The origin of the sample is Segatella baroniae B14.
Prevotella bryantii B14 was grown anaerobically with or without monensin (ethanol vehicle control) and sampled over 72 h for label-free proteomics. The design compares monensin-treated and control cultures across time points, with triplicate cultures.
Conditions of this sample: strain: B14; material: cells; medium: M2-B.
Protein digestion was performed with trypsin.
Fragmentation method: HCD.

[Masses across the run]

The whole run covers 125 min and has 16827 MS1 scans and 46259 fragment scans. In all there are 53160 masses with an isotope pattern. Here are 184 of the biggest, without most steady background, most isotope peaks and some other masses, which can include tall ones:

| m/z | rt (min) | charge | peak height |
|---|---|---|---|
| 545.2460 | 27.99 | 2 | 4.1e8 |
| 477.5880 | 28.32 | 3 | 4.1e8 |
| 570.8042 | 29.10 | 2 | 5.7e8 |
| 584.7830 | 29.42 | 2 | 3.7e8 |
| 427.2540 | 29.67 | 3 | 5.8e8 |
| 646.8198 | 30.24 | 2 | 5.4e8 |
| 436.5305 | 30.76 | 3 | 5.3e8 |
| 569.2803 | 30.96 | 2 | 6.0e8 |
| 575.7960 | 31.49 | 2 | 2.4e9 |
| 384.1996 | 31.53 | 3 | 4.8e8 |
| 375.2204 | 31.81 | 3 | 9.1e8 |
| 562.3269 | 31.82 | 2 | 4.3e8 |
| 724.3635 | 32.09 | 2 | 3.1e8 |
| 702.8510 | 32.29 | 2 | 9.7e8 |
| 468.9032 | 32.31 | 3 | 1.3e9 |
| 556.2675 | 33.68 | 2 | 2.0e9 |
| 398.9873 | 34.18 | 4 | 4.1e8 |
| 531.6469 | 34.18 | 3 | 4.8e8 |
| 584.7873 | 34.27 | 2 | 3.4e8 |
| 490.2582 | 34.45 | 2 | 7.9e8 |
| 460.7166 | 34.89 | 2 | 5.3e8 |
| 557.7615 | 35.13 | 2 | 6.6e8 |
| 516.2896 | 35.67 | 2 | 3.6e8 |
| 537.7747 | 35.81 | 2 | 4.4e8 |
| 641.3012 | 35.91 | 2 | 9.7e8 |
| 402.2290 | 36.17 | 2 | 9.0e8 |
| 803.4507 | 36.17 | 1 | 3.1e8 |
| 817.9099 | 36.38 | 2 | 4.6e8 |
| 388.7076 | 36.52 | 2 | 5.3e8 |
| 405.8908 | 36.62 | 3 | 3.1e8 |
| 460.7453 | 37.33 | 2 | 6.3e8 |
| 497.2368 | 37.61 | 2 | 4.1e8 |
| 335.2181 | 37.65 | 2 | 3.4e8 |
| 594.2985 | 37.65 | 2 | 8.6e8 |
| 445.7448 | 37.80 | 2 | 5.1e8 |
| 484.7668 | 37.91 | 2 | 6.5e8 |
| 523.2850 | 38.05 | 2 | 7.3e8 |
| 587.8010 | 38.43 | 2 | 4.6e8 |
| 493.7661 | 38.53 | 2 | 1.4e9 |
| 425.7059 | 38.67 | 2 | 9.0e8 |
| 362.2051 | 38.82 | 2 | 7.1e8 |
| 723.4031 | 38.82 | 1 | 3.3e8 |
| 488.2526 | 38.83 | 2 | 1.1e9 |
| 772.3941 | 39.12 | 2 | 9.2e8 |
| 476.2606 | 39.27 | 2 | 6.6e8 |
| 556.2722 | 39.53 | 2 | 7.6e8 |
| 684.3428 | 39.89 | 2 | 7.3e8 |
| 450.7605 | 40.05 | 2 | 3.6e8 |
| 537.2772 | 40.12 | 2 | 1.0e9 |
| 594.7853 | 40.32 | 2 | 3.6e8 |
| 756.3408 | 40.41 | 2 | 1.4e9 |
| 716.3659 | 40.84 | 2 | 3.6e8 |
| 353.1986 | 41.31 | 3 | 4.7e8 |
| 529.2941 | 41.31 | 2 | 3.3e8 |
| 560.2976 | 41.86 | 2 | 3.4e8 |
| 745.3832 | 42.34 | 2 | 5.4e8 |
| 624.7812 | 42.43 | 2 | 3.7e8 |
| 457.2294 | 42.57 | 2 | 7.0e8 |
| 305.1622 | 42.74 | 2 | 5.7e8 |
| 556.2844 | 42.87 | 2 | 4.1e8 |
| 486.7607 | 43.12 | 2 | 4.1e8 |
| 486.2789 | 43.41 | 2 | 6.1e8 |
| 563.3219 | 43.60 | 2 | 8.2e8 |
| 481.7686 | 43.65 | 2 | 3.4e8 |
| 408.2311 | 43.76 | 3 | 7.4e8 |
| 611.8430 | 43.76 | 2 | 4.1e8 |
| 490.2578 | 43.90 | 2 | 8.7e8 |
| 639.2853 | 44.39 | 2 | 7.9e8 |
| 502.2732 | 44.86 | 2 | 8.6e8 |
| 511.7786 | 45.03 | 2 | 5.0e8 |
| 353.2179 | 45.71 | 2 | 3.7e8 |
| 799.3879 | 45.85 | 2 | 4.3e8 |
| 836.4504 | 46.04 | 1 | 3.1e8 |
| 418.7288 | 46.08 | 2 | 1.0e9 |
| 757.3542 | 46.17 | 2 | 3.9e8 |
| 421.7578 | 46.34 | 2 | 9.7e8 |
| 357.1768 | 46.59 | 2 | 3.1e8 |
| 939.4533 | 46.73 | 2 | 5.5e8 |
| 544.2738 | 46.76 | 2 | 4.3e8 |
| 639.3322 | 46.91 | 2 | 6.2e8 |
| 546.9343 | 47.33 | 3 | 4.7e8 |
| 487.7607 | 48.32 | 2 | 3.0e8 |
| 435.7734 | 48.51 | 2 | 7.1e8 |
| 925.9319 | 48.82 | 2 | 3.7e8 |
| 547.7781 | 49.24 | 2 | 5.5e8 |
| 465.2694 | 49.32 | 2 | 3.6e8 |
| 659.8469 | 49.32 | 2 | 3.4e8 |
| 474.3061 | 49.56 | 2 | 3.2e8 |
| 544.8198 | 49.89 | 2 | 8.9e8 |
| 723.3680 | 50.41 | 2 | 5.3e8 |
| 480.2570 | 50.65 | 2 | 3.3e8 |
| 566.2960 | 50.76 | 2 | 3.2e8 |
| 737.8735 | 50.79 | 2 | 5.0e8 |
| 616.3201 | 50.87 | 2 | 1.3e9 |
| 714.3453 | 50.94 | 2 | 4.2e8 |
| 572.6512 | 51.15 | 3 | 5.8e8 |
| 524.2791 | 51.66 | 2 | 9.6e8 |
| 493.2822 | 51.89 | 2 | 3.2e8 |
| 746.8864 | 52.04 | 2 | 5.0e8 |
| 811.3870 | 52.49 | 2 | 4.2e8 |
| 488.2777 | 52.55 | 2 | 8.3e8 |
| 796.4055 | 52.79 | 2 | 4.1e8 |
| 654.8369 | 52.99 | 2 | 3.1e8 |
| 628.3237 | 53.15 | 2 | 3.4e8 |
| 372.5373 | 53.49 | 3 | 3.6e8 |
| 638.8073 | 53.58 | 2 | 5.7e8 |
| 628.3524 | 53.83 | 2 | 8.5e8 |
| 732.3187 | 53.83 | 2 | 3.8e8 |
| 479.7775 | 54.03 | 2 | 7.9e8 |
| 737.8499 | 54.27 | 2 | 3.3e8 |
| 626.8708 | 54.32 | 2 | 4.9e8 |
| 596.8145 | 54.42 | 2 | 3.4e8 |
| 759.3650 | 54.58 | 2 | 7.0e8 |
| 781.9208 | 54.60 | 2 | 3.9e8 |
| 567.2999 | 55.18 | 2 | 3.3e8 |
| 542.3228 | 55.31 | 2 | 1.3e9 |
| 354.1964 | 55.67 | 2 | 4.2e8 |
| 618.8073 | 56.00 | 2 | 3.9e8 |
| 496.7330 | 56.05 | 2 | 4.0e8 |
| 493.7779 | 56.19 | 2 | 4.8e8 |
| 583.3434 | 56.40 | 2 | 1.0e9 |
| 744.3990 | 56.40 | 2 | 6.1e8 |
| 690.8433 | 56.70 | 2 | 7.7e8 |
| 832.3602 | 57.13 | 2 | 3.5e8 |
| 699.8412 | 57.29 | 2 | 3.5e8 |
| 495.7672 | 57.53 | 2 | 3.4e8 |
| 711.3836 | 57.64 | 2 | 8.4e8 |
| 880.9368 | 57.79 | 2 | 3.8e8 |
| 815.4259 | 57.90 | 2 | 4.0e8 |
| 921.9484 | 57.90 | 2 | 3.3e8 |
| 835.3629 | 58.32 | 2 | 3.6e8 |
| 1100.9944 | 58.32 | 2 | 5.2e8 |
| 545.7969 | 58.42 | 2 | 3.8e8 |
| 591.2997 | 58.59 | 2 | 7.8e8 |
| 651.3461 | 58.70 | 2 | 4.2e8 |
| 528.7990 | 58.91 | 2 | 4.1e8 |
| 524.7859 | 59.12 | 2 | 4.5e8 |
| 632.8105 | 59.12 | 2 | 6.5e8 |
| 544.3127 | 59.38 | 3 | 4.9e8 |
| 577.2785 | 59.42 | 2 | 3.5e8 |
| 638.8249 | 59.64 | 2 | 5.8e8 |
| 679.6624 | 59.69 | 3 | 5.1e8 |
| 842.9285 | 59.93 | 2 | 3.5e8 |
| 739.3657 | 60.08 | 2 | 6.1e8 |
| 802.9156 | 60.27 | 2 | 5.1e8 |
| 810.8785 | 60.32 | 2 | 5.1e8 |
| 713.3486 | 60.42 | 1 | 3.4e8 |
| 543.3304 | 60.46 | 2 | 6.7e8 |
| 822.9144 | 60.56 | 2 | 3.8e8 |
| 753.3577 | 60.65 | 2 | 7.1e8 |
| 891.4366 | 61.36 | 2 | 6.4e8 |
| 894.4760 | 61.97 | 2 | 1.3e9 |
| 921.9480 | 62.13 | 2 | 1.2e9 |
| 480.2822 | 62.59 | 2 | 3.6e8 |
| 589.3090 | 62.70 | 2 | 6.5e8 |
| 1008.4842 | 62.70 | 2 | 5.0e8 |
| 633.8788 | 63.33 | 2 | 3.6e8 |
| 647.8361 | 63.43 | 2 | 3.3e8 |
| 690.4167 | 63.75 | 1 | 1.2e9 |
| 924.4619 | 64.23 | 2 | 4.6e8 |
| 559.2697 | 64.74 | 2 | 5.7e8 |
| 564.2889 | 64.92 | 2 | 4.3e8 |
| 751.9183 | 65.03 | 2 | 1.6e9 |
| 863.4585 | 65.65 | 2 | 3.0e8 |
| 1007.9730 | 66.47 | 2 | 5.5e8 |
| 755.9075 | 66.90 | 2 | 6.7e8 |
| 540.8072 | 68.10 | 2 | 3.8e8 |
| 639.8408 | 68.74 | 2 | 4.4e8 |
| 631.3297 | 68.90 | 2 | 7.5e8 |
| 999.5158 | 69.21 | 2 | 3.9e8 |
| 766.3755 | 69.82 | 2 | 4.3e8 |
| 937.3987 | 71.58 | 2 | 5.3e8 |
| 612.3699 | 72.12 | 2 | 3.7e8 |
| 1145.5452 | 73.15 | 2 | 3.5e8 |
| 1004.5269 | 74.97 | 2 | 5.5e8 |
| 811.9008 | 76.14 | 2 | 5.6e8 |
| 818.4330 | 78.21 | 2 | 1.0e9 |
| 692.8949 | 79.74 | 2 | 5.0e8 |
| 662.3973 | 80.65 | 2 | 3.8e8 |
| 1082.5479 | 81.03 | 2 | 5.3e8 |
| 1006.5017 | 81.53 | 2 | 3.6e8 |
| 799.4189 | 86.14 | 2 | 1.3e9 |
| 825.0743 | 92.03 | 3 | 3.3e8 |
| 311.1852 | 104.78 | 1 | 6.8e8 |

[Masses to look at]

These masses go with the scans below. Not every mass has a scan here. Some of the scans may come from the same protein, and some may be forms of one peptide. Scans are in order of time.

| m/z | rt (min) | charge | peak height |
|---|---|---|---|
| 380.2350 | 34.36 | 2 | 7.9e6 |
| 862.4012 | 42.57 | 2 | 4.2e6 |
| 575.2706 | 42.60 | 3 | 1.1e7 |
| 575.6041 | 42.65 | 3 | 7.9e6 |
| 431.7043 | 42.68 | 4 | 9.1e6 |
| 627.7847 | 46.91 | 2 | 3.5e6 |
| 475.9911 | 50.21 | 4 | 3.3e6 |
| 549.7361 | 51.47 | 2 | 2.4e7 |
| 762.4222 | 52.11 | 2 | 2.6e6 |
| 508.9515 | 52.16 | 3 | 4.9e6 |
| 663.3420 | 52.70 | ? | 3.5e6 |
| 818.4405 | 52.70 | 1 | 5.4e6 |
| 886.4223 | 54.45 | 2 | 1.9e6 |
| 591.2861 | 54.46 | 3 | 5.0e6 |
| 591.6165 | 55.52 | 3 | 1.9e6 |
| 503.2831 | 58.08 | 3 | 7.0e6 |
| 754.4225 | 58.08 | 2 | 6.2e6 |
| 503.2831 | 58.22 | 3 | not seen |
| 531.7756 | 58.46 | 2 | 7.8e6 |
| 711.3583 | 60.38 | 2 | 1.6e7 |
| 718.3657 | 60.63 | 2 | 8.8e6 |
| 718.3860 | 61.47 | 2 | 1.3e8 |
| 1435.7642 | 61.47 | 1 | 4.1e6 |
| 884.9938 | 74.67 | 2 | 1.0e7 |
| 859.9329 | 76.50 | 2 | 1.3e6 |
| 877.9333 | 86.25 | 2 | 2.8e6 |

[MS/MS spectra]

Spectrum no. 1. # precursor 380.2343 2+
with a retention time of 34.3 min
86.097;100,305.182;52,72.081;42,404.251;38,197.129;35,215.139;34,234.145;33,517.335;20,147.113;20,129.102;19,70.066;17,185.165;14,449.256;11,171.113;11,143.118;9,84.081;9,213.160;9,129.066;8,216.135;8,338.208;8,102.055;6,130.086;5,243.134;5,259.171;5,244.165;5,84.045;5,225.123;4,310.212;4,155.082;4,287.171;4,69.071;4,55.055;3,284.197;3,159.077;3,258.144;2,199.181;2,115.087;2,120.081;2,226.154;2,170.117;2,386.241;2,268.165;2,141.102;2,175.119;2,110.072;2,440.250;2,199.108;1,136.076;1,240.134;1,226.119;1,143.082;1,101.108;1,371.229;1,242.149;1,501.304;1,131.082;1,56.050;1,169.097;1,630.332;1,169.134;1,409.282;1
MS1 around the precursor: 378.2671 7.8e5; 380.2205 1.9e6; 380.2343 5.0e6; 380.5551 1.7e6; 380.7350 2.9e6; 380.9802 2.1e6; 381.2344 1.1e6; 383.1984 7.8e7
Fragment matches: 147.113 y1, 234.145 y2, 305.182 y3, 404.251 y4, 517.335 y5, 259.171 y5²⁺, 243.134 b2, 129.102 y1-H2O, 130.086 y1-NH3, 216.135 y2-H2O, 287.171 y3-H2O, 386.241 y4-H2O, 225.123 b2-H2O, 338.208 b3-H2O, 102.055 a1, 215.139 a2, 371.229 precursor-H2O²⁺, 131.082 internal AS-CO, 143.118 internal VA-CO, 159.077 internal AS, 171.113 internal VA, 185.165 internal IV-CO, 213.160 internal IV, 240.134 internal VAS-H2O, 258.144 internal VAS, 284.197 internal IVA, 72.081 imm. V, 84.045 imm. E-H2O, 84.081 imm. K-NH3, 86.097 imm. L/I, 101.108 imm. K
Sequences that fit:
1. EIIVASK, 0.99
Protein: 4-deoxy-L-threo-5-hexosulose-uronate ketol-isomerase (kduI, D8DVQ3, Segatella baroniae)

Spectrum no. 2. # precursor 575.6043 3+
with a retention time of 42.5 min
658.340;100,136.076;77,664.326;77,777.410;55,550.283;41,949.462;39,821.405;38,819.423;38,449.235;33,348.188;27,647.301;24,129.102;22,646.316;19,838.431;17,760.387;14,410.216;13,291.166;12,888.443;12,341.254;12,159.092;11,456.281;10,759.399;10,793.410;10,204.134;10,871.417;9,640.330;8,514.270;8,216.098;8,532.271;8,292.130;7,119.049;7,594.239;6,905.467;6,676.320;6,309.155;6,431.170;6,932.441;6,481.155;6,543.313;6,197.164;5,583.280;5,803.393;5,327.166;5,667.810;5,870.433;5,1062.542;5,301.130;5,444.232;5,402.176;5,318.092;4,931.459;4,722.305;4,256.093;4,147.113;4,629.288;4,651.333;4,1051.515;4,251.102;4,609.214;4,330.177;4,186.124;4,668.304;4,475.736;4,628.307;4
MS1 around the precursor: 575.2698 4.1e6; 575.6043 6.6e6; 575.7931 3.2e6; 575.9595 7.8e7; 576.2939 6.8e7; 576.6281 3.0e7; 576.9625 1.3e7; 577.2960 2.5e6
Fragment matches: 514.270 y4, 651.333 y5, 819.423 y7, 410.216 y7²⁺, 475.736 y8²⁺, 1051.515 y9, 583.280 y10²⁺, 676.320 y11²⁺, 667.810 y11-NH3²⁺, 256.093 b3-H2O, 159.092 imm. W
Sequences that fit:
1. EGSVWNTMPAHTHTR picked at isotope +1, 0.90
Protein: 4-deoxy-L-threo-5-hexosulose-uronate ketol-isomerase (kduI, D8DVQ3, Segatella baroniae)

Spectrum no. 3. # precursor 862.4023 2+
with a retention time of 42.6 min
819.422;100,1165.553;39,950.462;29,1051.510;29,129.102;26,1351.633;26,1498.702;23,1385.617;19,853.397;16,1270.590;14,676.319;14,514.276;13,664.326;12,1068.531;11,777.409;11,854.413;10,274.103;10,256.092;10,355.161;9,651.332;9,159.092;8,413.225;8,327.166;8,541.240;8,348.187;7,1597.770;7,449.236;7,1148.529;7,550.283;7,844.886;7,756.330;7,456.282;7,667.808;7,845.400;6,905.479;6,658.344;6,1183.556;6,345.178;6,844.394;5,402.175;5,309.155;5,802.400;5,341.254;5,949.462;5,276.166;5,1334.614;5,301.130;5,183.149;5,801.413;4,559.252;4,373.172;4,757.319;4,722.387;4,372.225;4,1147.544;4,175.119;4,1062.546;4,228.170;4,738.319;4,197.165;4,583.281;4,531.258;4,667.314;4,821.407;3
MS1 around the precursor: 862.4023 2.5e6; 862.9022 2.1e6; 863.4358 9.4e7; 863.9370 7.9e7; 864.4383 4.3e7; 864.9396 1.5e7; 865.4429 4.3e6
Fragment matches: 175.119 y1, 276.166 y2, 413.225 y3, 514.276 y4, 651.332 y5, 819.422 y7, 950.462 y8, 1051.510 y9, 1165.553 y10, 583.281 y10²⁺, 1351.633 y11, 676.319 y11²⁺, 274.103 b3, 373.172 b4, 559.252 b5, 801.413 y7-H2O, 802.400 y7-NH3, 1147.544 y10-H2O, 1148.529 y10-NH3, 1334.614 y11-NH3, 667.314 y11-H2O²⁺, 667.808 y11-NH3²⁺, 256.092 b3-H2O, 355.161 b4-H2O, 541.240 b5-H2O, 756.330 b7-H2O, 757.319 b7-NH3, 345.178 a4, 531.258 a5, 853.397 precursor-H2O²⁺, 301.130 internal WN, 402.175 internal WNT, 159.092 imm. W
Sequences that fit:
1. EGSVWNTMPAHTHTR, 0.99
Protein: 4-deoxy-L-threo-5-hexosulose-uronate ketol-isomerase (kduI, D8DVQ3, Segatella baroniae)

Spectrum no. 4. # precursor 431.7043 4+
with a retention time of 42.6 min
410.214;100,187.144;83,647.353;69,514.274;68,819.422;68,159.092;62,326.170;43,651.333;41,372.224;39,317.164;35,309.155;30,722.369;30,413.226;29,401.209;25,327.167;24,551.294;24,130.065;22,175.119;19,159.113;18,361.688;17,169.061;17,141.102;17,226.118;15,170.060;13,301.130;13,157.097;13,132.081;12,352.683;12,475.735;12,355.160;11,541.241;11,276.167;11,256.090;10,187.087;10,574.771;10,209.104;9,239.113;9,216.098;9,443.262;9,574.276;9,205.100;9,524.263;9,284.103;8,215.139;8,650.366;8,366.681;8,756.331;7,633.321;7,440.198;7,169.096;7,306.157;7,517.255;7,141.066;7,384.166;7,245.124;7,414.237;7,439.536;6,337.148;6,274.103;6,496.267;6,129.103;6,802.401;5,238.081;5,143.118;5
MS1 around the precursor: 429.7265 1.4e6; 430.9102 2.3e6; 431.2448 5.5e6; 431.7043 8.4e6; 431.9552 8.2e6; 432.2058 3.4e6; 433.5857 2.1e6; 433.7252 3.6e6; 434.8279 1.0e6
The same neutral mass as scan 3, in a different charge state and at about the same time. The peaks in common include that scan's b3, y1, y2, y3, y4, y5 and y7.
Fragment matches: 175.119 y1, 276.167 y2, 413.226 y3, 514.274 y4, 651.333 y5, 326.170 y5²⁺, 722.369 y6, 361.688 y6²⁺, 819.422 y7, 410.214 y7²⁺, 475.735 y8²⁺, 274.103 b3, 496.267 y4-H2O, 633.321 y5-H2O, 317.164 y5-H2O²⁺, 352.683 y6-H2O²⁺, 802.401 y7-NH3, 401.209 y7-H2O²⁺, 517.255 y9-H2O²⁺, 574.276 y10-H2O²⁺, 574.771 y10-NH3²⁺, 169.061 b2-H2O, 256.090 b3-H2O, 355.160 b4-H2O, 541.241 b5-H2O, 756.331 b7-H2O, 141.102 internal PA-CO, 169.096 internal PA, 209.104 internal AH, 216.098 internal NT, 239.113 internal HT, 301.130 internal WN, 306.157 internal PAH, 159.092 imm. W
Sequences that fit:
1. EGSVWNTMPAHTHTR, 0.99
Protein: 4-deoxy-L-threo-5-hexosulose-uronate ketol-isomerase (kduI, D8DVQ3, Segatella baroniae)

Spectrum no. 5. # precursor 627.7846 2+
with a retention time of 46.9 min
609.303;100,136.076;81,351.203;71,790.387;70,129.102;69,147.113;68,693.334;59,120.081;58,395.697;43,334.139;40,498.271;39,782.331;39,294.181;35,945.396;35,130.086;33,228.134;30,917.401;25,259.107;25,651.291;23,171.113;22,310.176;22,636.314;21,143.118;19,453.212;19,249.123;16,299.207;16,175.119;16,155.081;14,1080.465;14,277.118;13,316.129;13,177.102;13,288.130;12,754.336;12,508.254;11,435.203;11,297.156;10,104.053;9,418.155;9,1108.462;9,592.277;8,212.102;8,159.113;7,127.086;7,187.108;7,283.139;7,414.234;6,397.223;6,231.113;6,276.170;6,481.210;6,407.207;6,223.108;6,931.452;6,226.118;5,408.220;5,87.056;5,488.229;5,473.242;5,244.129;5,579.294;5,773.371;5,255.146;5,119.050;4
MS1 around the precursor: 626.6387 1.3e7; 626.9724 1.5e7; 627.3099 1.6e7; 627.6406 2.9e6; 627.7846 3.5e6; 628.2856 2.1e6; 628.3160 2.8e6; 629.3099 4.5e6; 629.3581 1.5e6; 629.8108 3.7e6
Fragment matches: 147.113 y1, 310.176 y2, 473.242 y3, 488.229 b4, 651.291 b5, 782.331 b6, 945.396 b7, 1108.462 b8, 129.102 y1-H2O, 130.086 y1-NH3, 754.336 a6, 917.401 a7, 1080.465 a8, 104.053 imm. M, 136.076 imm. Y
Sequences that fit:
1. RMEAYMYYK, 0.99
Protein: 4-deoxy-L-threo-5-hexosulose-uronate ketol-isomerase (kduI, D8DVQ3, Segatella baroniae)
Apparently also in the isolation window: VAGVSVTSNDGTPGGATTMR/3 at m/z 626.64, with 171.113 b2, 175.119 y1, 228.134 b3, 407.207 y3, 414.234 b5, 508.254 y4, 579.294 y5, 636.314 y6, 693.334 y7, 790.387 y8

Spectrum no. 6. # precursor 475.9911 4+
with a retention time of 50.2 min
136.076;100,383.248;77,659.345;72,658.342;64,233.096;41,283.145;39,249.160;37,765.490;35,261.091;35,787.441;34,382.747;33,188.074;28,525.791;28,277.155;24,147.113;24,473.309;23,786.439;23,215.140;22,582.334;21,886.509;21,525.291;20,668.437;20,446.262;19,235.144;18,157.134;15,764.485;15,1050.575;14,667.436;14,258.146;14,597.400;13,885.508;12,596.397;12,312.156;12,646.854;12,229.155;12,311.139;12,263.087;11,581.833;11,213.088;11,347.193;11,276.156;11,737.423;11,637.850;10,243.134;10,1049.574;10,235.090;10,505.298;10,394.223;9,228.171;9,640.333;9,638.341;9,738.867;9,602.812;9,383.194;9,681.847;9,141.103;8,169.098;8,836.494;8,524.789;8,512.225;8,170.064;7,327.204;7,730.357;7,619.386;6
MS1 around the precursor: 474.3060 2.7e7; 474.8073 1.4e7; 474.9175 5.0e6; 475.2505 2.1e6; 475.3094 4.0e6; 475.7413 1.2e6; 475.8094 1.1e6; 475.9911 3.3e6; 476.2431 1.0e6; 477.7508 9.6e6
Fragment matches: 147.113 y1, 473.309 y4, 737.423 y6, 836.494 y7, 602.812 y10²⁺, 681.847 y12²⁺, 738.867 y13²⁺, 311.139 b2, 730.357 y13-NH3²⁺, 283.145 a2, 327.204 internal PTK, 136.076 imm. Y
Sequences that fit:
1. FYLNSAC[Carbamidomethyl]AHVTYPTKK picked at isotope +1, 0.98
Protein: 4-deoxy-L-threo-5-hexosulose-uronate ketol-isomerase (kduI, D8DVQ3, Segatella baroniae)

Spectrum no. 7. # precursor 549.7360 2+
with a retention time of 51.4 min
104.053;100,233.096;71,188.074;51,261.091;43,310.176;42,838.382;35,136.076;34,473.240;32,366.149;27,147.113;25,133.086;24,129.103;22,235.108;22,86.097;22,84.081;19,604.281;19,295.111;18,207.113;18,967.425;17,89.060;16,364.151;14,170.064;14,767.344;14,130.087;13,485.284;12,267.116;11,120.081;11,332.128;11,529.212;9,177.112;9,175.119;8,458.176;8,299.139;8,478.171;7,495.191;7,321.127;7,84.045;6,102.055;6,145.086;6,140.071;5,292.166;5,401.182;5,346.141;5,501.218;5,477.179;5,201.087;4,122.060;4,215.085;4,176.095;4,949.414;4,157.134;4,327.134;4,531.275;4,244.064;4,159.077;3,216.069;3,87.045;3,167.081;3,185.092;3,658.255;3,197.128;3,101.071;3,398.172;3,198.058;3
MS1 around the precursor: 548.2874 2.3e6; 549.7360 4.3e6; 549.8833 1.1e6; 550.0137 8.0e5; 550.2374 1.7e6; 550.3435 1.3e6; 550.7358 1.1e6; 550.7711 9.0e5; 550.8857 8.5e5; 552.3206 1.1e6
Against scan 5, this peptide measures about 156.10 Da lighter. Shared peaks include that scan's y1, y2 and y3. Shifted by that mass: that scan's b4 to 332.128 (b3 here), b5 to 495.191 (b4 here).
Fragment matches: 147.113 y1, 310.176 y2, 473.240 y3, 604.281 y4, 767.344 y5, 838.382 y6, 967.425 y7, 261.091 b2, 332.128 b3, 495.191 b4, 129.103 y1-H2O, 130.087 y1-NH3, 292.166 y2-H2O, 949.414 y7-H2O, 477.179 b4-H2O, 233.096 a2, 201.087 internal EA, 207.113 internal AY-CO, 235.108 internal AY, 267.116 internal YM-CO, 295.111 internal YM, 299.139 internal YY-CO, 327.134 internal YY, 346.141 internal EAY-H2O, 364.151 internal EAY, 366.149 internal AYM, 458.176 internal YMY, 529.212 internal AYMY, 84.045 imm. E-H2O, 84.081 imm. K-NH3, 102.055 imm. E, 104.053 imm. M, 136.076 imm. Y
Sequences that fit:
1. MEAYMYYK, 0.99
Protein: 4-deoxy-L-threo-5-hexosulose-uronate ketol-isomerase (kduI, D8DVQ3, Segatella baroniae)

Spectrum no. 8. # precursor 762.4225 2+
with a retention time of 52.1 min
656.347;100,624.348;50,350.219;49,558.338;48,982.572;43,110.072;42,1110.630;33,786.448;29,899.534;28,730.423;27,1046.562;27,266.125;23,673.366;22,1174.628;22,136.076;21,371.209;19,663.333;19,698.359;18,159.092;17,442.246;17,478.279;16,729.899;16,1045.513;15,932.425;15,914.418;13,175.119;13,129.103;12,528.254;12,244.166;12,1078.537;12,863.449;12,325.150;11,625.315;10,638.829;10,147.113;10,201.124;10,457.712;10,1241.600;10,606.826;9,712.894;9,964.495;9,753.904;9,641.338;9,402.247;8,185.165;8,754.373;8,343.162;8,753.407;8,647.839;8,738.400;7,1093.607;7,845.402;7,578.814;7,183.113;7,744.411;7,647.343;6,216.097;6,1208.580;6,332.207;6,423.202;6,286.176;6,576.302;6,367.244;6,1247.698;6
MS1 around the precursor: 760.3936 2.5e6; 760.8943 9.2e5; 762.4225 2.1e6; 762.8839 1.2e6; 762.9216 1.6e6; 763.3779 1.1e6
Fragment matches: 175.119 y1, 402.247 y4, 558.338 y6, 673.366 y7, 786.448 y8, 899.534 y9, 1046.562 y10, 1174.628 y11, 656.347 y12²⁺, 712.894 y13²⁺, 350.219 b3, 478.279 b4, 625.315 b5, 738.400 b6, 982.572 y10-CH4SO, 1110.630 y11-CH4SO, 578.814 y11-H2O²⁺, 624.348 y12-CH4SO²⁺, 647.343 y12-H2O²⁺, 647.839 y12-NH3²⁺, 332.207 b3-H2O, 185.165 a2, 730.423 precursor-CH4SO²⁺, 753.904 precursor-NH3²⁺, 266.125 internal HQ, 343.162 internal DGVA, 110.072 imm. H
Sequences that fit:
1. VIHQM[Oxidation]IIDGVAGVR, 0.99
Protein: 4-deoxy-L-threo-5-hexosulose-uronate ketol-isomerase (kduI, D8DVQ3, Segatella baroniae)

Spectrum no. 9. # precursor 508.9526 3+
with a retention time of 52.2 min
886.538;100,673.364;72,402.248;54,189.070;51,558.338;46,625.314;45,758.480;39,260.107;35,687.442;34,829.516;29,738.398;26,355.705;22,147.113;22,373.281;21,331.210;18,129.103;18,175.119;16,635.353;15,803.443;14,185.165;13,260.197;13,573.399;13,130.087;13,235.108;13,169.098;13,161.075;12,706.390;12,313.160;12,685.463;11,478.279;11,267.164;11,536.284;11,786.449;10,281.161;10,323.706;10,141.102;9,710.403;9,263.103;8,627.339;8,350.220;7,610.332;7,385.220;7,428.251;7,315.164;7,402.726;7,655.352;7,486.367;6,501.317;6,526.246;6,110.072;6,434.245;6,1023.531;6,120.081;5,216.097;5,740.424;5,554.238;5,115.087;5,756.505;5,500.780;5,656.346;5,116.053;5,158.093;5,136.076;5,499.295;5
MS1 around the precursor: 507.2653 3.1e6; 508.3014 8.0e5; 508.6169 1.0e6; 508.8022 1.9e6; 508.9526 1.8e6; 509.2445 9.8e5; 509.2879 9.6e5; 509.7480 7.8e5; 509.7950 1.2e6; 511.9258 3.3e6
Fragment matches: 175.119 y1, 331.210 y3, 402.248 y4, 501.317 y5, 558.338 y6, 673.364 y7, 786.449 y8, 656.346 y12²⁺, 350.220 b3, 478.279 b4, 625.314 b5, 313.160 b5²⁺, 738.398 b6, 1023.531 b9, 158.093 y1-NH3, 385.220 y4-NH3, 655.352 y7-H2O, 185.165 a2, 710.403 a6, 526.246 internal IHQM[Oxidation], 110.072 imm. H
Sequences that fit:
1. VIHQM[Oxidation]IIDGVAGVR picked at isotope +1, 0.99
Protein: 4-deoxy-L-threo-5-hexosulose-uronate ketol-isomerase (kduI, D8DVQ3, Segatella baroniae)

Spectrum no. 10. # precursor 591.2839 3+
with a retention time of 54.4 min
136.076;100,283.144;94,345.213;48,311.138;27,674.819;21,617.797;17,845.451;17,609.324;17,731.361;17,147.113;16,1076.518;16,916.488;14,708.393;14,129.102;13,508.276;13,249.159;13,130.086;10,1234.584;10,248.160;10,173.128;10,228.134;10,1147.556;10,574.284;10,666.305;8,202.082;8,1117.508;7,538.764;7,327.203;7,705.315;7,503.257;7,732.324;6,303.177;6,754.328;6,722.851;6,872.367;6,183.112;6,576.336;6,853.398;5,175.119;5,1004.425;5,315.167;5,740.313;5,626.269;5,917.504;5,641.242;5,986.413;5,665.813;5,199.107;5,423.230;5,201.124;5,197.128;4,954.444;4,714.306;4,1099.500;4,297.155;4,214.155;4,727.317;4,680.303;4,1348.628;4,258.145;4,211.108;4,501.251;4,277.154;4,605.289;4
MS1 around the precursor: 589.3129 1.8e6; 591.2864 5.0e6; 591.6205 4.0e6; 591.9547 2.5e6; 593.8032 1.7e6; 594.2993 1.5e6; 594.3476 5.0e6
Fragment matches: 147.113 y1, 248.160 y2, 345.213 y3, 508.276 y4, 609.324 y5, 708.393 y6, 845.451 y7, 423.230 y7²⁺, 916.488 y8, 1076.518 y9, 538.764 y9²⁺, 1147.556 y10, 574.284 y10²⁺, 1234.584 y11, 617.797 y11²⁺, 1348.628 y12, 674.819 y12²⁺, 731.361 y13²⁺, 311.138 b2, 129.102 y1-H2O, 130.086 y1-NH3, 327.203 y3-H2O, 665.813 y12-H2O²⁺, 666.305 y12-NH3²⁺, 722.851 y13-NH3²⁺, 705.315 b12-H2O²⁺, 283.144 a2, 173.128 internal VT-CO, 183.112 internal VT-H2O, 199.107 internal PT, 201.124 internal VT, 202.082 internal NS, 228.134 internal LN, 249.159 internal YL-CO, 277.154 internal YL, 297.155 internal LNS-H2O, 315.167 internal LNS, 136.076 imm. Y
Sequences that fit:
1. FYLNSAC[Carbamidomethyl]AHVTYPTK, 0.99
Protein: 4-deoxy-L-threo-5-hexosulose-uronate ketol-isomerase (kduI, D8DVQ3, Segatella baroniae)

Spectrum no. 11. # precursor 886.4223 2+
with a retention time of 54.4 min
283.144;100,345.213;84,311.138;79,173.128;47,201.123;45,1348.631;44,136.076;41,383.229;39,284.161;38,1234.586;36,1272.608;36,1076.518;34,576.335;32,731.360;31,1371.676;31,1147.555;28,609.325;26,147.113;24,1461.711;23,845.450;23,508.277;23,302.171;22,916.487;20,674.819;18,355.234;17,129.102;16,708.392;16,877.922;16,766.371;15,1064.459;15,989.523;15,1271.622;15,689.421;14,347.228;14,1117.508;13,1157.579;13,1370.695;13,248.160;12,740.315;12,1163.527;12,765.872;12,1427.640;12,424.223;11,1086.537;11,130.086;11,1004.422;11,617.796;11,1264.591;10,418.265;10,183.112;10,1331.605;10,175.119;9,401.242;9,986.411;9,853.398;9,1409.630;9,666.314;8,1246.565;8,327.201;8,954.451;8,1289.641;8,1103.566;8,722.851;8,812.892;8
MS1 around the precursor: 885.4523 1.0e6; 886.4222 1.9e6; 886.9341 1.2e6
Same neutral mass as scan 10, at another charge and at about the same time. Shared peaks include that scan's y8, y9, y10, y11, y11²⁺, y12, y12²⁺ and y13²⁺.
Fragment matches: 147.113 y1, 248.160 y2, 345.213 y3, 508.277 y4, 609.325 y5, 708.392 y6, 845.450 y7, 916.487 y8, 1076.518 y9, 1147.555 y10, 1234.586 y11, 617.796 y11²⁺, 1348.631 y12, 674.819 y12²⁺, 1461.711 y13, 731.360 y13²⁺, 812.892 y14²⁺, 311.138 b2, 424.223 b3, 1064.459 b9, 1163.527 b10, 1427.640 b12, 129.102 y1-H2O, 130.086 y1-NH3, 327.201 y3-H2O, 1331.605 y12-NH3, 722.851 y13-NH3²⁺, 1246.565 b11-H2O, 1409.630 b12-H2O, 283.144 a2, 173.128 internal VT-CO, 183.112 internal VT-H2O, 201.123 internal VT, 136.076 imm. Y
Sequences that fit:
1. FYLNSAC[Carbamidomethyl]AHVTYPTK, 0.99
Protein: 4-deoxy-L-threo-5-hexosulose-uronate ketol-isomerase (kduI, D8DVQ3, Segatella baroniae)

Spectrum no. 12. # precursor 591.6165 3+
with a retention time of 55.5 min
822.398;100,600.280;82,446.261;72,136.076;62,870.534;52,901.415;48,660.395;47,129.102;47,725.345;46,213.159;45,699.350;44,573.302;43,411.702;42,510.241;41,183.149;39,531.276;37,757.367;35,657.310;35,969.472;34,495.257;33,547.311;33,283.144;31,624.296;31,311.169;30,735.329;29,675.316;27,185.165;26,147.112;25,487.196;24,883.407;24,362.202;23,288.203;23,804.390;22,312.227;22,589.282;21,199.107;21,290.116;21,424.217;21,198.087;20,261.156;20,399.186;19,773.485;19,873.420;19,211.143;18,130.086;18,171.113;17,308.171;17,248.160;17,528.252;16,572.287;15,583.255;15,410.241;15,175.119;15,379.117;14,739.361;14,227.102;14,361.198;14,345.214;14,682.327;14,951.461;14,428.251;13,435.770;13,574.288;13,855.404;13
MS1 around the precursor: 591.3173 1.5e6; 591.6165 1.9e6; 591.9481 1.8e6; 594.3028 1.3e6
Fragment matches: 147.112 y1, 248.160 y2, 345.214 y3, 574.288 y10²⁺, 675.316 y12²⁺, 424.217 b3, 129.102 y1-H2O, 130.086 y1-NH3, 804.390 y14-H2O²⁺, 283.144 a2, 136.076 imm. Y
Sequences that fit:
1. FYLN[Deamidated]SAC[Carbamidomethyl]AHVTYPTK, 0.35
2. anything else, 0.65
Protein: 4-deoxy-L-threo-5-hexosulose-uronate ketol-isomerase (kduI, D8DVQ3, Segatella baroniae), if the peptide is right

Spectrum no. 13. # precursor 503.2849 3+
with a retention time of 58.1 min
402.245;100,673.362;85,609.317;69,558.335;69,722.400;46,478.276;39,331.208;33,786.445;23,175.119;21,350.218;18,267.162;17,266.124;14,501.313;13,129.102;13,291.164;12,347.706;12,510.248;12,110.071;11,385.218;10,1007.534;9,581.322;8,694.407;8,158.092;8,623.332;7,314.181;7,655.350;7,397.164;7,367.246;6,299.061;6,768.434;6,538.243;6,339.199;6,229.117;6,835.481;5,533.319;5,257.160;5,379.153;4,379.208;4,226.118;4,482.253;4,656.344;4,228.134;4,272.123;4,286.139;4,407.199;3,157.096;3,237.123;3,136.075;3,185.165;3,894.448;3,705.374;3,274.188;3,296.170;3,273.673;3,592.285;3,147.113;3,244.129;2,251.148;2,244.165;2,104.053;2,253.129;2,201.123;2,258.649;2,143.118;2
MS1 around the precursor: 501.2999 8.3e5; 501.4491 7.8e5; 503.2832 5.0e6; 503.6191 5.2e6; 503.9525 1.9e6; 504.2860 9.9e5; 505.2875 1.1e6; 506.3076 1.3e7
Compared with scan 8, this peptide measures about 16.00 Da lighter. The peaks in common include scan 8's b3, b4, y1, y4, y6, y7 and y8. Moved by the same mass: that scan's b5 to 609.317, b6 to 722.400.
Fragment matches: 175.119 y1, 274.188 y2, 331.208 y3, 402.245 y4, 501.313 y5, 558.335 y6, 673.362 y7, 786.445 y8, 350.218 b3, 478.276 b4, 609.317 b5, 722.400 b6, 835.481 b7, 1007.534 b9, 158.092 y1-NH3, 257.160 y2-NH3, 314.181 y3-NH3, 385.218 y4-NH3, 655.350 y7-H2O, 768.434 y8-H2O, 592.285 b5-NH3, 705.374 b6-NH3, 185.165 a2, 581.322 a5, 694.407 a6, 129.102 internal GV-CO, 157.096 internal GV, 201.123 internal ID-CO, 228.134 internal GVA, 229.117 internal ID, 251.148 internal IH, 266.124 internal HQ, 272.123 internal DGV, 286.139 internal IDG, 379.208 internal IHQ, 397.164 internal HQM, 510.248 internal IHQM, 104.053 imm. M, 110.071 imm. H
Sequences that fit:
1. VIHQMIIDGVAGVR, 0.99
Protein: 4-deoxy-L-threo-5-hexosulose-uronate ketol-isomerase (kduI, D8DVQ3, Segatella baroniae)

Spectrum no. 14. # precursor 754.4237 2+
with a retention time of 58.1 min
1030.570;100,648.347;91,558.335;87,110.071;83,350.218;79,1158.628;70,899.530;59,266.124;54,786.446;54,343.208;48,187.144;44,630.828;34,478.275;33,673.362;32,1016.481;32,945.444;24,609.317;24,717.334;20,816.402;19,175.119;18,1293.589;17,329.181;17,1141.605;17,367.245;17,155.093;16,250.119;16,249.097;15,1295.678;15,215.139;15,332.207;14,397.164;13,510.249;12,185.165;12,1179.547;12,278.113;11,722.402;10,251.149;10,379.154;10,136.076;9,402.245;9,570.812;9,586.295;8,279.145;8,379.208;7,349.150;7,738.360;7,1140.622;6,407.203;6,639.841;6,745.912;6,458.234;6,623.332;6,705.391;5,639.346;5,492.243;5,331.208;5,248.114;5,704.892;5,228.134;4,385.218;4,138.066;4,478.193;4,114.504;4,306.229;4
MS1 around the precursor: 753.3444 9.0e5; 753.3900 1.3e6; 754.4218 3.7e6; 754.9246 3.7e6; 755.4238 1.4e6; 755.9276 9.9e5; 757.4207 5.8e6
The same neutral mass as scan 13, at another charge and at about the same time. The peaks in common include scan 13's b5, b6, y1, y3, y4, y6, y7 and y8.
Fragment matches: 175.119 y1, 331.208 y3, 402.245 y4, 558.335 y6, 673.362 y7, 786.446 y8, 899.530 y9, 1030.570 y10, 1158.628 y11, 1295.678 y12, 648.347 y12²⁺, 704.892 y13²⁺, 350.218 b3, 478.275 b4, 609.317 b5, 722.402 b6, 385.218 y4-NH3, 1140.622 y11-H2O, 1141.605 y11-NH3, 570.812 y11-H2O²⁺, 639.346 y12-H2O²⁺, 332.207 b3-H2O, 185.165 a2, 745.912 precursor-NH3²⁺, 228.134 internal GVA, 251.149 internal IH, 266.124 internal HQ, 379.208 internal IHQ, 397.164 internal HQM, 510.249 internal IHQM, 110.071 imm. H, 705.391 y13²⁺+i
Sequences that fit:
1. VIHQMIIDGVAGVR, 0.99
Protein: 4-deoxy-L-threo-5-hexosulose-uronate ketol-isomerase (kduI, D8DVQ3, Segatella baroniae)
Apparently also in the isolation window: TINYAEVMQDPAR/2 at m/z 754.36, with 215.139 b2, 329.181 b3, 343.208 y3, 458.234 y4, 492.243 b4, 586.295 y5, 717.334 y6, 816.402 y7, 945.444 y8, 1016.481 y9, 1179.547 y10, 1293.589 y11

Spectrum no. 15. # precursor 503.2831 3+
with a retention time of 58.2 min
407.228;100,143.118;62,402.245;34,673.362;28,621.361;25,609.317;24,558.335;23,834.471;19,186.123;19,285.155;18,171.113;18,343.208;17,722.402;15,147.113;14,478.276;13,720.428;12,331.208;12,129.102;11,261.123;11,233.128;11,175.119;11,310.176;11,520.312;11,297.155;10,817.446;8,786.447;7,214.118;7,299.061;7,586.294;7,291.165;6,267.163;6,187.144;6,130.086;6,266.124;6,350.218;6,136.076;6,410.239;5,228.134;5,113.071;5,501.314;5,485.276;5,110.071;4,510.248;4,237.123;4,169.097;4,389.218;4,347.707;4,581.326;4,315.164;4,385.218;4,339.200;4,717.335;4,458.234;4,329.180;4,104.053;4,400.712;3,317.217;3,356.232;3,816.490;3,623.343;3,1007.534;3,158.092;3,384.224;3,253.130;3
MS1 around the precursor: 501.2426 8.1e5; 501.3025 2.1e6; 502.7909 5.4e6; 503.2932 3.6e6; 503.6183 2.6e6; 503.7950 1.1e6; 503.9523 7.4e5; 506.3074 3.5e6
The same neutral mass as scan 14, at another charge and at about the same time. Shared peaks include that scan's b5, b6, y1, y3, y4, y6, y7 and y8.
Fragment matches: 175.119 y1, 331.208 y3, 402.245 y4, 501.314 y5, 558.335 y6, 673.362 y7, 786.447 y8, 350.218 b3, 478.276 b4, 609.317 b5, 722.402 b6, 1007.534 b9, 158.092 y1-NH3, 385.218 y4-NH3, 581.326 a5, 228.134 internal GVA, 510.248 internal IHQM, 104.053 imm. M, 110.071 imm. H
Sequences that fit:
1. VIHQMIIDGVAGVR, 0.99
Protein: 4-deoxy-L-threo-5-hexosulose-uronate ketol-isomerase (kduI, D8DVQ3, Segatella baroniae)
Apparently also in the isolation window: GLNVTIPYK/2 at m/z 502.79, with 147.113 y1, 171.113 b2, 285.155 b3, 310.176 y2, 384.224 b4, 407.228 y3, 520.312 y4, 621.361 y5, 720.428 y6, 834.471 y7

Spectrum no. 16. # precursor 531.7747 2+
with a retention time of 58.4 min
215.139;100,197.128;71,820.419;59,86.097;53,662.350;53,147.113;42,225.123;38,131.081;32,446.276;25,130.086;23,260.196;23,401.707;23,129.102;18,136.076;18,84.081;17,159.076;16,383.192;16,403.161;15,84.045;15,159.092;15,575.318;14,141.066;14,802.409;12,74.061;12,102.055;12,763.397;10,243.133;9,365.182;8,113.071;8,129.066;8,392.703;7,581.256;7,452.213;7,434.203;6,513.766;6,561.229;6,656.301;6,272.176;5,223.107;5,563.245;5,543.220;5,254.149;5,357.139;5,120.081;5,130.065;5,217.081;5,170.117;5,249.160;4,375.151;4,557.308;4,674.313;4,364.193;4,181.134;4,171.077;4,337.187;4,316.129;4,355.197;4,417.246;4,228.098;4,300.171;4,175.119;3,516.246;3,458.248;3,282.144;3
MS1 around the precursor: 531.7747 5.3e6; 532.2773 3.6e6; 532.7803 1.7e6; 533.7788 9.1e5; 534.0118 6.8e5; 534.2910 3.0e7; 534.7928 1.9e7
Fragment matches: 147.113 y1, 260.196 y2, 446.276 y3, 575.318 y4, 662.350 y5, 763.397 y6, 820.419 y7, 243.133 b2, 129.102 y1-H2O, 130.086 y1-NH3, 557.308 y4-H2O, 802.409 y7-H2O, 401.707 y7-H2O²⁺, 458.248 y8-H2O²⁺, 225.123 b2-H2O, 282.144 b3-H2O, 383.192 b4-H2O, 102.055 a1, 215.139 a2, 131.081 internal GT-CO, 141.066 internal GT-H2O, 159.076 internal GT, 217.081 internal SE, 272.176 internal WL-CO, 300.171 internal WL, 316.129 internal EW, 375.151 internal GTSE, 403.161 internal SEW, 516.246 internal SEWL, 74.061 imm. T, 84.045 imm. E-H2O, 84.081 imm. K-NH3, 86.097 imm. L/I, 159.092 imm. W
Sequences that fit:
1. ELGTSEWLK, 0.99
Protein: ZbpA protein (PBR_1901, D8DUZ4, Segatella baroniae)

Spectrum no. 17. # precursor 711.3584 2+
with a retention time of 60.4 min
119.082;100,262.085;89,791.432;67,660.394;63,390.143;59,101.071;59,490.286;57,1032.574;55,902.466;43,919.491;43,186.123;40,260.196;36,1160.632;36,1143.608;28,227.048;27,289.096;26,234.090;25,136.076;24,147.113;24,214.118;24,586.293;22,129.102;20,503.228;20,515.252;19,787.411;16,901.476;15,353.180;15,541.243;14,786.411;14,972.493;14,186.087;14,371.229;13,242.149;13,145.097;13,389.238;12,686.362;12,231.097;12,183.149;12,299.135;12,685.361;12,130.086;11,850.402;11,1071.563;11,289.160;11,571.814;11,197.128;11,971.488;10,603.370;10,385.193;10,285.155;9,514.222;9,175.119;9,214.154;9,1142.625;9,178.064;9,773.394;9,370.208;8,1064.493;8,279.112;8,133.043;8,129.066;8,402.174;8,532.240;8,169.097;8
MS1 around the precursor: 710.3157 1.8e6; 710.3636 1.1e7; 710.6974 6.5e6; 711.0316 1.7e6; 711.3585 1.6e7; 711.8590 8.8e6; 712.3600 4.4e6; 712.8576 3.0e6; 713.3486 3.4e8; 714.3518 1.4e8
Fragment matches: 147.113 y1, 260.196 y2, 389.238 y3, 490.286 y4, 603.370 y5, 660.394 y6, 791.432 y7, 919.491 y8, 1032.574 y9, 1160.632 y10, 262.085 b2, 390.143 b3, 503.228 b4, 129.102 y1-H2O, 130.086 y1-NH3, 371.229 y3-H2O, 901.476 y8-H2O, 902.466 y8-NH3, 1142.625 y10-H2O, 1143.608 y10-NH3, 571.814 y10-H2O²⁺, 234.090 a2, 214.154 internal QL-CO, 231.097 internal TE, 242.149 internal QL, 289.096 internal C[Carbamidomethyl]Q, 370.208 internal QLQ, 101.071 imm. Q, 133.043 imm. C(cam)
Sequences that fit:
1. TC[Carbamidomethyl]QLQMGITELK, 0.99
Protein: 4-deoxy-L-threo-5-hexosulose-uronate ketol-isomerase (kduI, D8DVQ3, Segatella baroniae)
Apparently also in the isolation window: NVAGYASANPIVNATVAPENR/3 at m/z 710.03, with 175.119 y1, 214.118 b2, 285.155 b3, 289.160 y2, 586.293 y5, 685.361 y6, 786.411 y7, 971.488 y9

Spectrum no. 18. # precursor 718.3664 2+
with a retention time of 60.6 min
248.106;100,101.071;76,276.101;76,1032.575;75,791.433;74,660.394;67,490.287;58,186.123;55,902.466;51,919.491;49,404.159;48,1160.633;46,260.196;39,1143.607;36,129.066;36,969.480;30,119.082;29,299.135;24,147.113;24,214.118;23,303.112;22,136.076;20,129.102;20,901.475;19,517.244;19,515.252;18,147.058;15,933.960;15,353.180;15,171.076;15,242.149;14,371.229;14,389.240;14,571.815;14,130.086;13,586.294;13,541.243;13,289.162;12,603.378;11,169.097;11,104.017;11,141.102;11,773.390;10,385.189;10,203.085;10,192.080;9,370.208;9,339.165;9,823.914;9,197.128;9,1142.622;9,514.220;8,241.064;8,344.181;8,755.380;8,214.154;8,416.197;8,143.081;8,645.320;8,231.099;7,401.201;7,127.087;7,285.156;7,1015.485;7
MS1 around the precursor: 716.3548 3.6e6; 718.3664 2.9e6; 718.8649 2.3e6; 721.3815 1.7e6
Compared with scan 17, the neutral mass is about 14.02 Da heavier. Shared peaks include that scan's y2, y3, y4, y6, y7, y8, y9 and y10. Moved by the same mass: scan 17's b2 to 276.101, b3 to 404.159, b4 to 517.244.
Fragment matches: 147.113 y1, 260.196 y2, 389.240 y3, 490.287 y4, 660.394 y6, 791.433 y7, 919.491 y8, 1032.575 y9, 1160.633 y10, 276.101 b2, 404.159 b3, 517.244 b4, 129.102 y1-H2O, 130.086 y1-NH3, 371.229 y3-H2O, 901.475 y8-H2O, 902.466 y8-NH3, 1142.622 y10-H2O, 1143.607 y10-NH3, 571.815 y10-H2O²⁺, 248.106 a2, 214.154 internal QL-CO, 231.099 internal TE, 242.149 internal QL, 303.112 internal C[Propionamide]Q, 344.181 internal ITE, 370.208 internal QLQ, 401.201 internal GITE, 416.197 internal C[Propionamide]QL, 101.071 imm. Q
Sequences that fit:
1. TC[Propionamide]QLQMGITELK, 0.75
2. anything else, 0.25
Protein: 4-deoxy-L-threo-5-hexosulose-uronate ketol-isomerase (kduI, D8DVQ3, Segatella baroniae), if the peptide is right

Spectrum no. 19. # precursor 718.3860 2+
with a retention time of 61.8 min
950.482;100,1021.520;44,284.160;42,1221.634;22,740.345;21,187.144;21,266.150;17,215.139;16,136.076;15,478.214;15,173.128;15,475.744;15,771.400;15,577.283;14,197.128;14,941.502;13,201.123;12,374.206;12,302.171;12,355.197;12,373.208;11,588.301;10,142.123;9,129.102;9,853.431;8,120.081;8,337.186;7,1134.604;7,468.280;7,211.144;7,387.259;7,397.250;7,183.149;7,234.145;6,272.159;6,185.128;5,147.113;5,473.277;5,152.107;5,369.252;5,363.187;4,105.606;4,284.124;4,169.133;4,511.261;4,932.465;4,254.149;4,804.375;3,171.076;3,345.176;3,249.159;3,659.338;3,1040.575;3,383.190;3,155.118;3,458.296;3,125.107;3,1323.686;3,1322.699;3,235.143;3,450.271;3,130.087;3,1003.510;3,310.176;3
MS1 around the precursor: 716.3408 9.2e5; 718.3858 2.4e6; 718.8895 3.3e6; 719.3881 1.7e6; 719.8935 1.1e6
Fragment matches: 147.113 y1, 234.145 y2, 363.187 y3, 478.214 y4, 577.283 y5, 740.345 y6, 853.431 y7, 950.482 y8, 475.744 y8²⁺, 1021.520 y9, 511.261 y9²⁺, 1134.604 y10, 1221.634 y11, 215.139 b2, 302.171 b3, 129.102 y1-H2O, 130.087 y1-NH3, 345.176 y3-H2O, 932.465 y8-H2O, 1003.510 y9-H2O, 197.128 b2-H2O, 284.160 b3-H2O, 468.280 b5-H2O, 187.144 a2, 173.128 internal SI-CO, 183.149 internal PL-CO, 185.128 internal IA, 201.123 internal SI, 211.144 internal PL, 254.149 internal SIA-H2O, 272.159 internal SIA, 373.208 internal TSIA, 374.206 internal PLY, 473.277 internal PLYV, 588.301 internal PLYVD, 136.076 imm. Y
Sequences that fit:
1. LTSIAPLYVDESK, 0.99
Protein: 4-deoxy-L-threo-5-hexosulose-uronate ketol-isomerase (kduI, D8DVQ3, Segatella baroniae)

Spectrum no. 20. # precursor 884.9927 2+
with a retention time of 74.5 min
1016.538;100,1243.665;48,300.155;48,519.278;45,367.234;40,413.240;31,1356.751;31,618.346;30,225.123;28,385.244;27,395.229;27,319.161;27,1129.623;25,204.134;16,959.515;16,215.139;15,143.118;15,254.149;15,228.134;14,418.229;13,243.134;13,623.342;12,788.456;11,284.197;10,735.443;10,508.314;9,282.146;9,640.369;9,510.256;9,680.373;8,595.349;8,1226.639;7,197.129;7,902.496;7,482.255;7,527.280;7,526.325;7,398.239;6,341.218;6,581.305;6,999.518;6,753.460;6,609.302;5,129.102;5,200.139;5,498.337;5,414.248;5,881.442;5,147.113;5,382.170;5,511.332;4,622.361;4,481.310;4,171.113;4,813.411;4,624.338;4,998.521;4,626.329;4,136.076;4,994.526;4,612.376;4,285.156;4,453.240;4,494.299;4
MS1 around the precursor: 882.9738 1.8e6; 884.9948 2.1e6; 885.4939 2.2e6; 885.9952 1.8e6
Fragment matches: 147.113 y1, 204.134 y2, 319.161 y3, 418.229 y4, 519.278 y5, 618.346 y6, 788.456 y8, 902.496 y9, 959.515 y10, 1016.538 y11, 1129.623 y12, 1243.665 y13, 1356.751 y14, 243.134 b2, 300.155 b3, 413.240 b4, 526.325 b5, 640.369 b6, 129.102 y1-H2O, 998.521 y11-H2O, 999.518 y11-NH3, 1226.639 y13-NH3, 225.123 b2-H2O, 282.146 b3-H2O, 395.229 b4-H2O, 508.314 b5-H2O, 622.361 b6-H2O, 623.342 b6-NH3, 735.443 b7-H2O, 215.139 a2, 385.244 a4, 612.376 a6, 143.118 internal LG-CO, 171.113 internal LG, 200.139 internal IN-CO, 228.134 internal IN, 284.197 internal LGI, 285.156 internal NIG, 341.218 internal IIN, 398.239 internal GIIN
Sequences that fit:
1. ELGIINIGGNGIVTVDGK, 0.99
Protein: 4-deoxy-L-threo-5-hexosulose-uronate ketol-isomerase (kduI, D8DVQ3, Segatella baroniae)

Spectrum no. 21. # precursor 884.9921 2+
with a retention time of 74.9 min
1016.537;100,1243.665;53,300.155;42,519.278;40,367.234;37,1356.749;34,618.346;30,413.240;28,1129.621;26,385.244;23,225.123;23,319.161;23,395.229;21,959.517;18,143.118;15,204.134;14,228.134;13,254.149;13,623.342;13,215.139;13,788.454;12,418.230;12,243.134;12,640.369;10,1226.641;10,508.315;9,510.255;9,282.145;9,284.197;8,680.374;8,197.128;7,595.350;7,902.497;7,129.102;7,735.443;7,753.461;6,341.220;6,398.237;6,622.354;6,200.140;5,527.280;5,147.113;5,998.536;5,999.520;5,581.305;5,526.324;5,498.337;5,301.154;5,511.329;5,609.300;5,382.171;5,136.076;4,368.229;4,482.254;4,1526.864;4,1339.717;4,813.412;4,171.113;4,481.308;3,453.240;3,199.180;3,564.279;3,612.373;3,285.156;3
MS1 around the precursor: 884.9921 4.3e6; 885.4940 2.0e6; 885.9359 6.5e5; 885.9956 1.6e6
Same precursor as scan 20 and at about the same time. The peaks in common include scan 20's y6, y8, y9, y10, y11, y12, y13 and y14.
Fragment matches: 147.113 y1, 204.134 y2, 319.161 y3, 418.230 y4, 519.278 y5, 618.346 y6, 788.454 y8, 902.497 y9, 959.517 y10, 1016.537 y11, 1129.621 y12, 1243.665 y13, 1356.749 y14, 1526.864 y16, 243.134 b2, 300.155 b3, 413.240 b4, 526.324 b5, 640.369 b6, 129.102 y1-H2O, 301.154 y3-H2O, 998.536 y11-H2O, 999.520 y11-NH3, 1226.641 y13-NH3, 1339.717 y14-NH3, 225.123 b2-H2O, 282.145 b3-H2O, 395.229 b4-H2O, 508.315 b5-H2O, 622.354 b6-H2O, 623.342 b6-NH3, 735.443 b7-H2O, 215.139 a2, 385.244 a4, 612.373 a6, 143.118 internal LG-CO, 171.113 internal LG, 200.140 internal IN-CO, 228.134 internal IN, 284.197 internal LGI, 285.156 internal NIG, 341.220 internal IIN, 398.237 internal GIIN
Sequences that fit:
1. ELGIINIGGNGIVTVDGK, 0.99
Protein: 4-deoxy-L-threo-5-hexosulose-uronate ketol-isomerase (kduI, D8DVQ3, Segatella baroniae)

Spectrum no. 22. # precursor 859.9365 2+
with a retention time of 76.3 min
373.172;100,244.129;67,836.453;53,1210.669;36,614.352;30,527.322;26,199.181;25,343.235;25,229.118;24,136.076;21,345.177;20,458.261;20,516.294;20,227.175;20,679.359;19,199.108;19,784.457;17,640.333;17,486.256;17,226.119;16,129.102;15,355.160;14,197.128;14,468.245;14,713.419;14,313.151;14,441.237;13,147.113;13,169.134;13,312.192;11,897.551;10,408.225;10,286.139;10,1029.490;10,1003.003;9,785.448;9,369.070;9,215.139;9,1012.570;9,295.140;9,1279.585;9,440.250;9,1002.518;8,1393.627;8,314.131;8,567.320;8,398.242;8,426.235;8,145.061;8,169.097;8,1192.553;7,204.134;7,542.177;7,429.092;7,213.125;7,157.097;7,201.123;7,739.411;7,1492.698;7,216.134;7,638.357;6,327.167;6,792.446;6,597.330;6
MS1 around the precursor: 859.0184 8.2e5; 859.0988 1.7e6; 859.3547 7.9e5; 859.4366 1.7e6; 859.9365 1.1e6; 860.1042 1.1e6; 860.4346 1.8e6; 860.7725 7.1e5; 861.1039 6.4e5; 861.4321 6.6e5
Fragment matches: 147.113 y1, 204.134 y2, 567.320 y5, 638.357 y6, 1029.490 y9, 1192.553 y10, 1279.585 y11, 1393.627 y12, 1492.698 y13, 227.175 b2, 527.322 b5, 129.102 y1-H2O, 199.181 a2, 136.076 imm. Y
Sequences that fit:
1. LIVNSYDEFASYLGK, 0.99
Protein: ZbpA protein (PBR_1901, D8DUZ4, Segatella baroniae)

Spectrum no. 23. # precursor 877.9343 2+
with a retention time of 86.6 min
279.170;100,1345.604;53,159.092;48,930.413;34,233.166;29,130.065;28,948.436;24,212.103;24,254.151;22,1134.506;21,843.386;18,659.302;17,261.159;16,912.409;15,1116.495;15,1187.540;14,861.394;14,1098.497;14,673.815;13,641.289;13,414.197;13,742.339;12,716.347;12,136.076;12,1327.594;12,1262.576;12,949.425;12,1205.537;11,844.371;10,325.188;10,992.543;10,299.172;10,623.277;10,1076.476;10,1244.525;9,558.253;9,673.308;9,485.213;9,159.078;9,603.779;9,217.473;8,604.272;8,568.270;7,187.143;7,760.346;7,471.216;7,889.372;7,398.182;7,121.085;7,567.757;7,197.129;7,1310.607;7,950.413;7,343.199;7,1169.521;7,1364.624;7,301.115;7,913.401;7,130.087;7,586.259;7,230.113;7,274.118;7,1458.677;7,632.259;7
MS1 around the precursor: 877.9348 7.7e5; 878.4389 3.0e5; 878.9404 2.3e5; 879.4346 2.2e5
Fragment matches: nothing assigned
Sequences that fit: not identified

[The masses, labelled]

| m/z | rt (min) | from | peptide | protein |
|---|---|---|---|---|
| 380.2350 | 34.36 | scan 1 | EIIVASK | kduI |
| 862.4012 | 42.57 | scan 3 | EGSVWNTMPAHTHTR | kduI |
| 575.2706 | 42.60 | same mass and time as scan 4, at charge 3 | EGSVWNTMPAHTHTR | kduI |
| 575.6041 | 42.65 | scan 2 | EGSVWNTMPAHTHTR picked at isotope +1 | kduI |
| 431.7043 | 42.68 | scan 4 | EGSVWNTMPAHTHTR | kduI |
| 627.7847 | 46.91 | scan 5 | RMEAYMYYK | kduI |
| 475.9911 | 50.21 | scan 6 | FYLNSAC[Carbamidomethyl]AHVTYPTKK picked at isotope +1 | kduI |
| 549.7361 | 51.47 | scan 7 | MEAYMYYK | kduI |
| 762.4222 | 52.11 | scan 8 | VIHQM[Oxidation]IIDGVAGVR | kduI |
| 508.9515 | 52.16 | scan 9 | VIHQM[Oxidation]IIDGVAGVR picked at isotope +1 | kduI |
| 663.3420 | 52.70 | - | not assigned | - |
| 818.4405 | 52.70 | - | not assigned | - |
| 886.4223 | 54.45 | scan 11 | FYLNSAC[Carbamidomethyl]AHVTYPTK | kduI |
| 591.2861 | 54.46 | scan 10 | FYLNSAC[Carbamidomethyl]AHVTYPTK | kduI |
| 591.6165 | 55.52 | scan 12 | FYLN[Deamidated]SAC[Carbamidomethyl]AHVTYPTK (only a guess) | kduI, if the peptide is right |
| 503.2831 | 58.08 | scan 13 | VIHQMIIDGVAGVR | kduI |
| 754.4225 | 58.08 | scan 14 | VIHQMIIDGVAGVR | kduI |
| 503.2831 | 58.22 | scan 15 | VIHQMIIDGVAGVR | kduI |
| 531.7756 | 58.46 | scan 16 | ELGTSEWLK | ZbpA protein (D8DUZ4) |
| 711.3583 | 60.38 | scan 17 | TC[Carbamidomethyl]QLQMGITELK | kduI |
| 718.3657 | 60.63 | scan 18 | TC[Propionamide]QLQMGITELK (uncertain) | kduI, if the peptide is right |
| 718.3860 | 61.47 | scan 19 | LTSIAPLYVDESK | kduI |
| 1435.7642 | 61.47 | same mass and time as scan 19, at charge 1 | LTSIAPLYVDESK | kduI |
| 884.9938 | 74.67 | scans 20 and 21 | ELGIINIGGNGIVTVDGK | kduI |
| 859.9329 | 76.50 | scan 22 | LIVNSYDEFASYLGK | ZbpA protein (D8DUZ4) |
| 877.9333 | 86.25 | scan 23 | not assigned | - |

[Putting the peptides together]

- Scans 1, 2, 3, 4, 5, 6, 7, 8, 9, 10, 11, 13, 14, 15, 17, 19, 20 and 21: 10 peptides of 4-deoxy-L-threo-5-hexosulose-uronate ketol-isomerase (kduI, D8DVQ3, Segatella baroniae). These scans cover residues 94-106, 118-135, 153-159, 167-182 and 203-252 of its 321 residues. Scans 12 and 18 may belong here too.
- Scans 16 and 22: 2 peptides of ZbpA protein (PBR_1901, D8DUZ4, Segatella baroniae). These scans cover residues 4-27 of its 107 residues.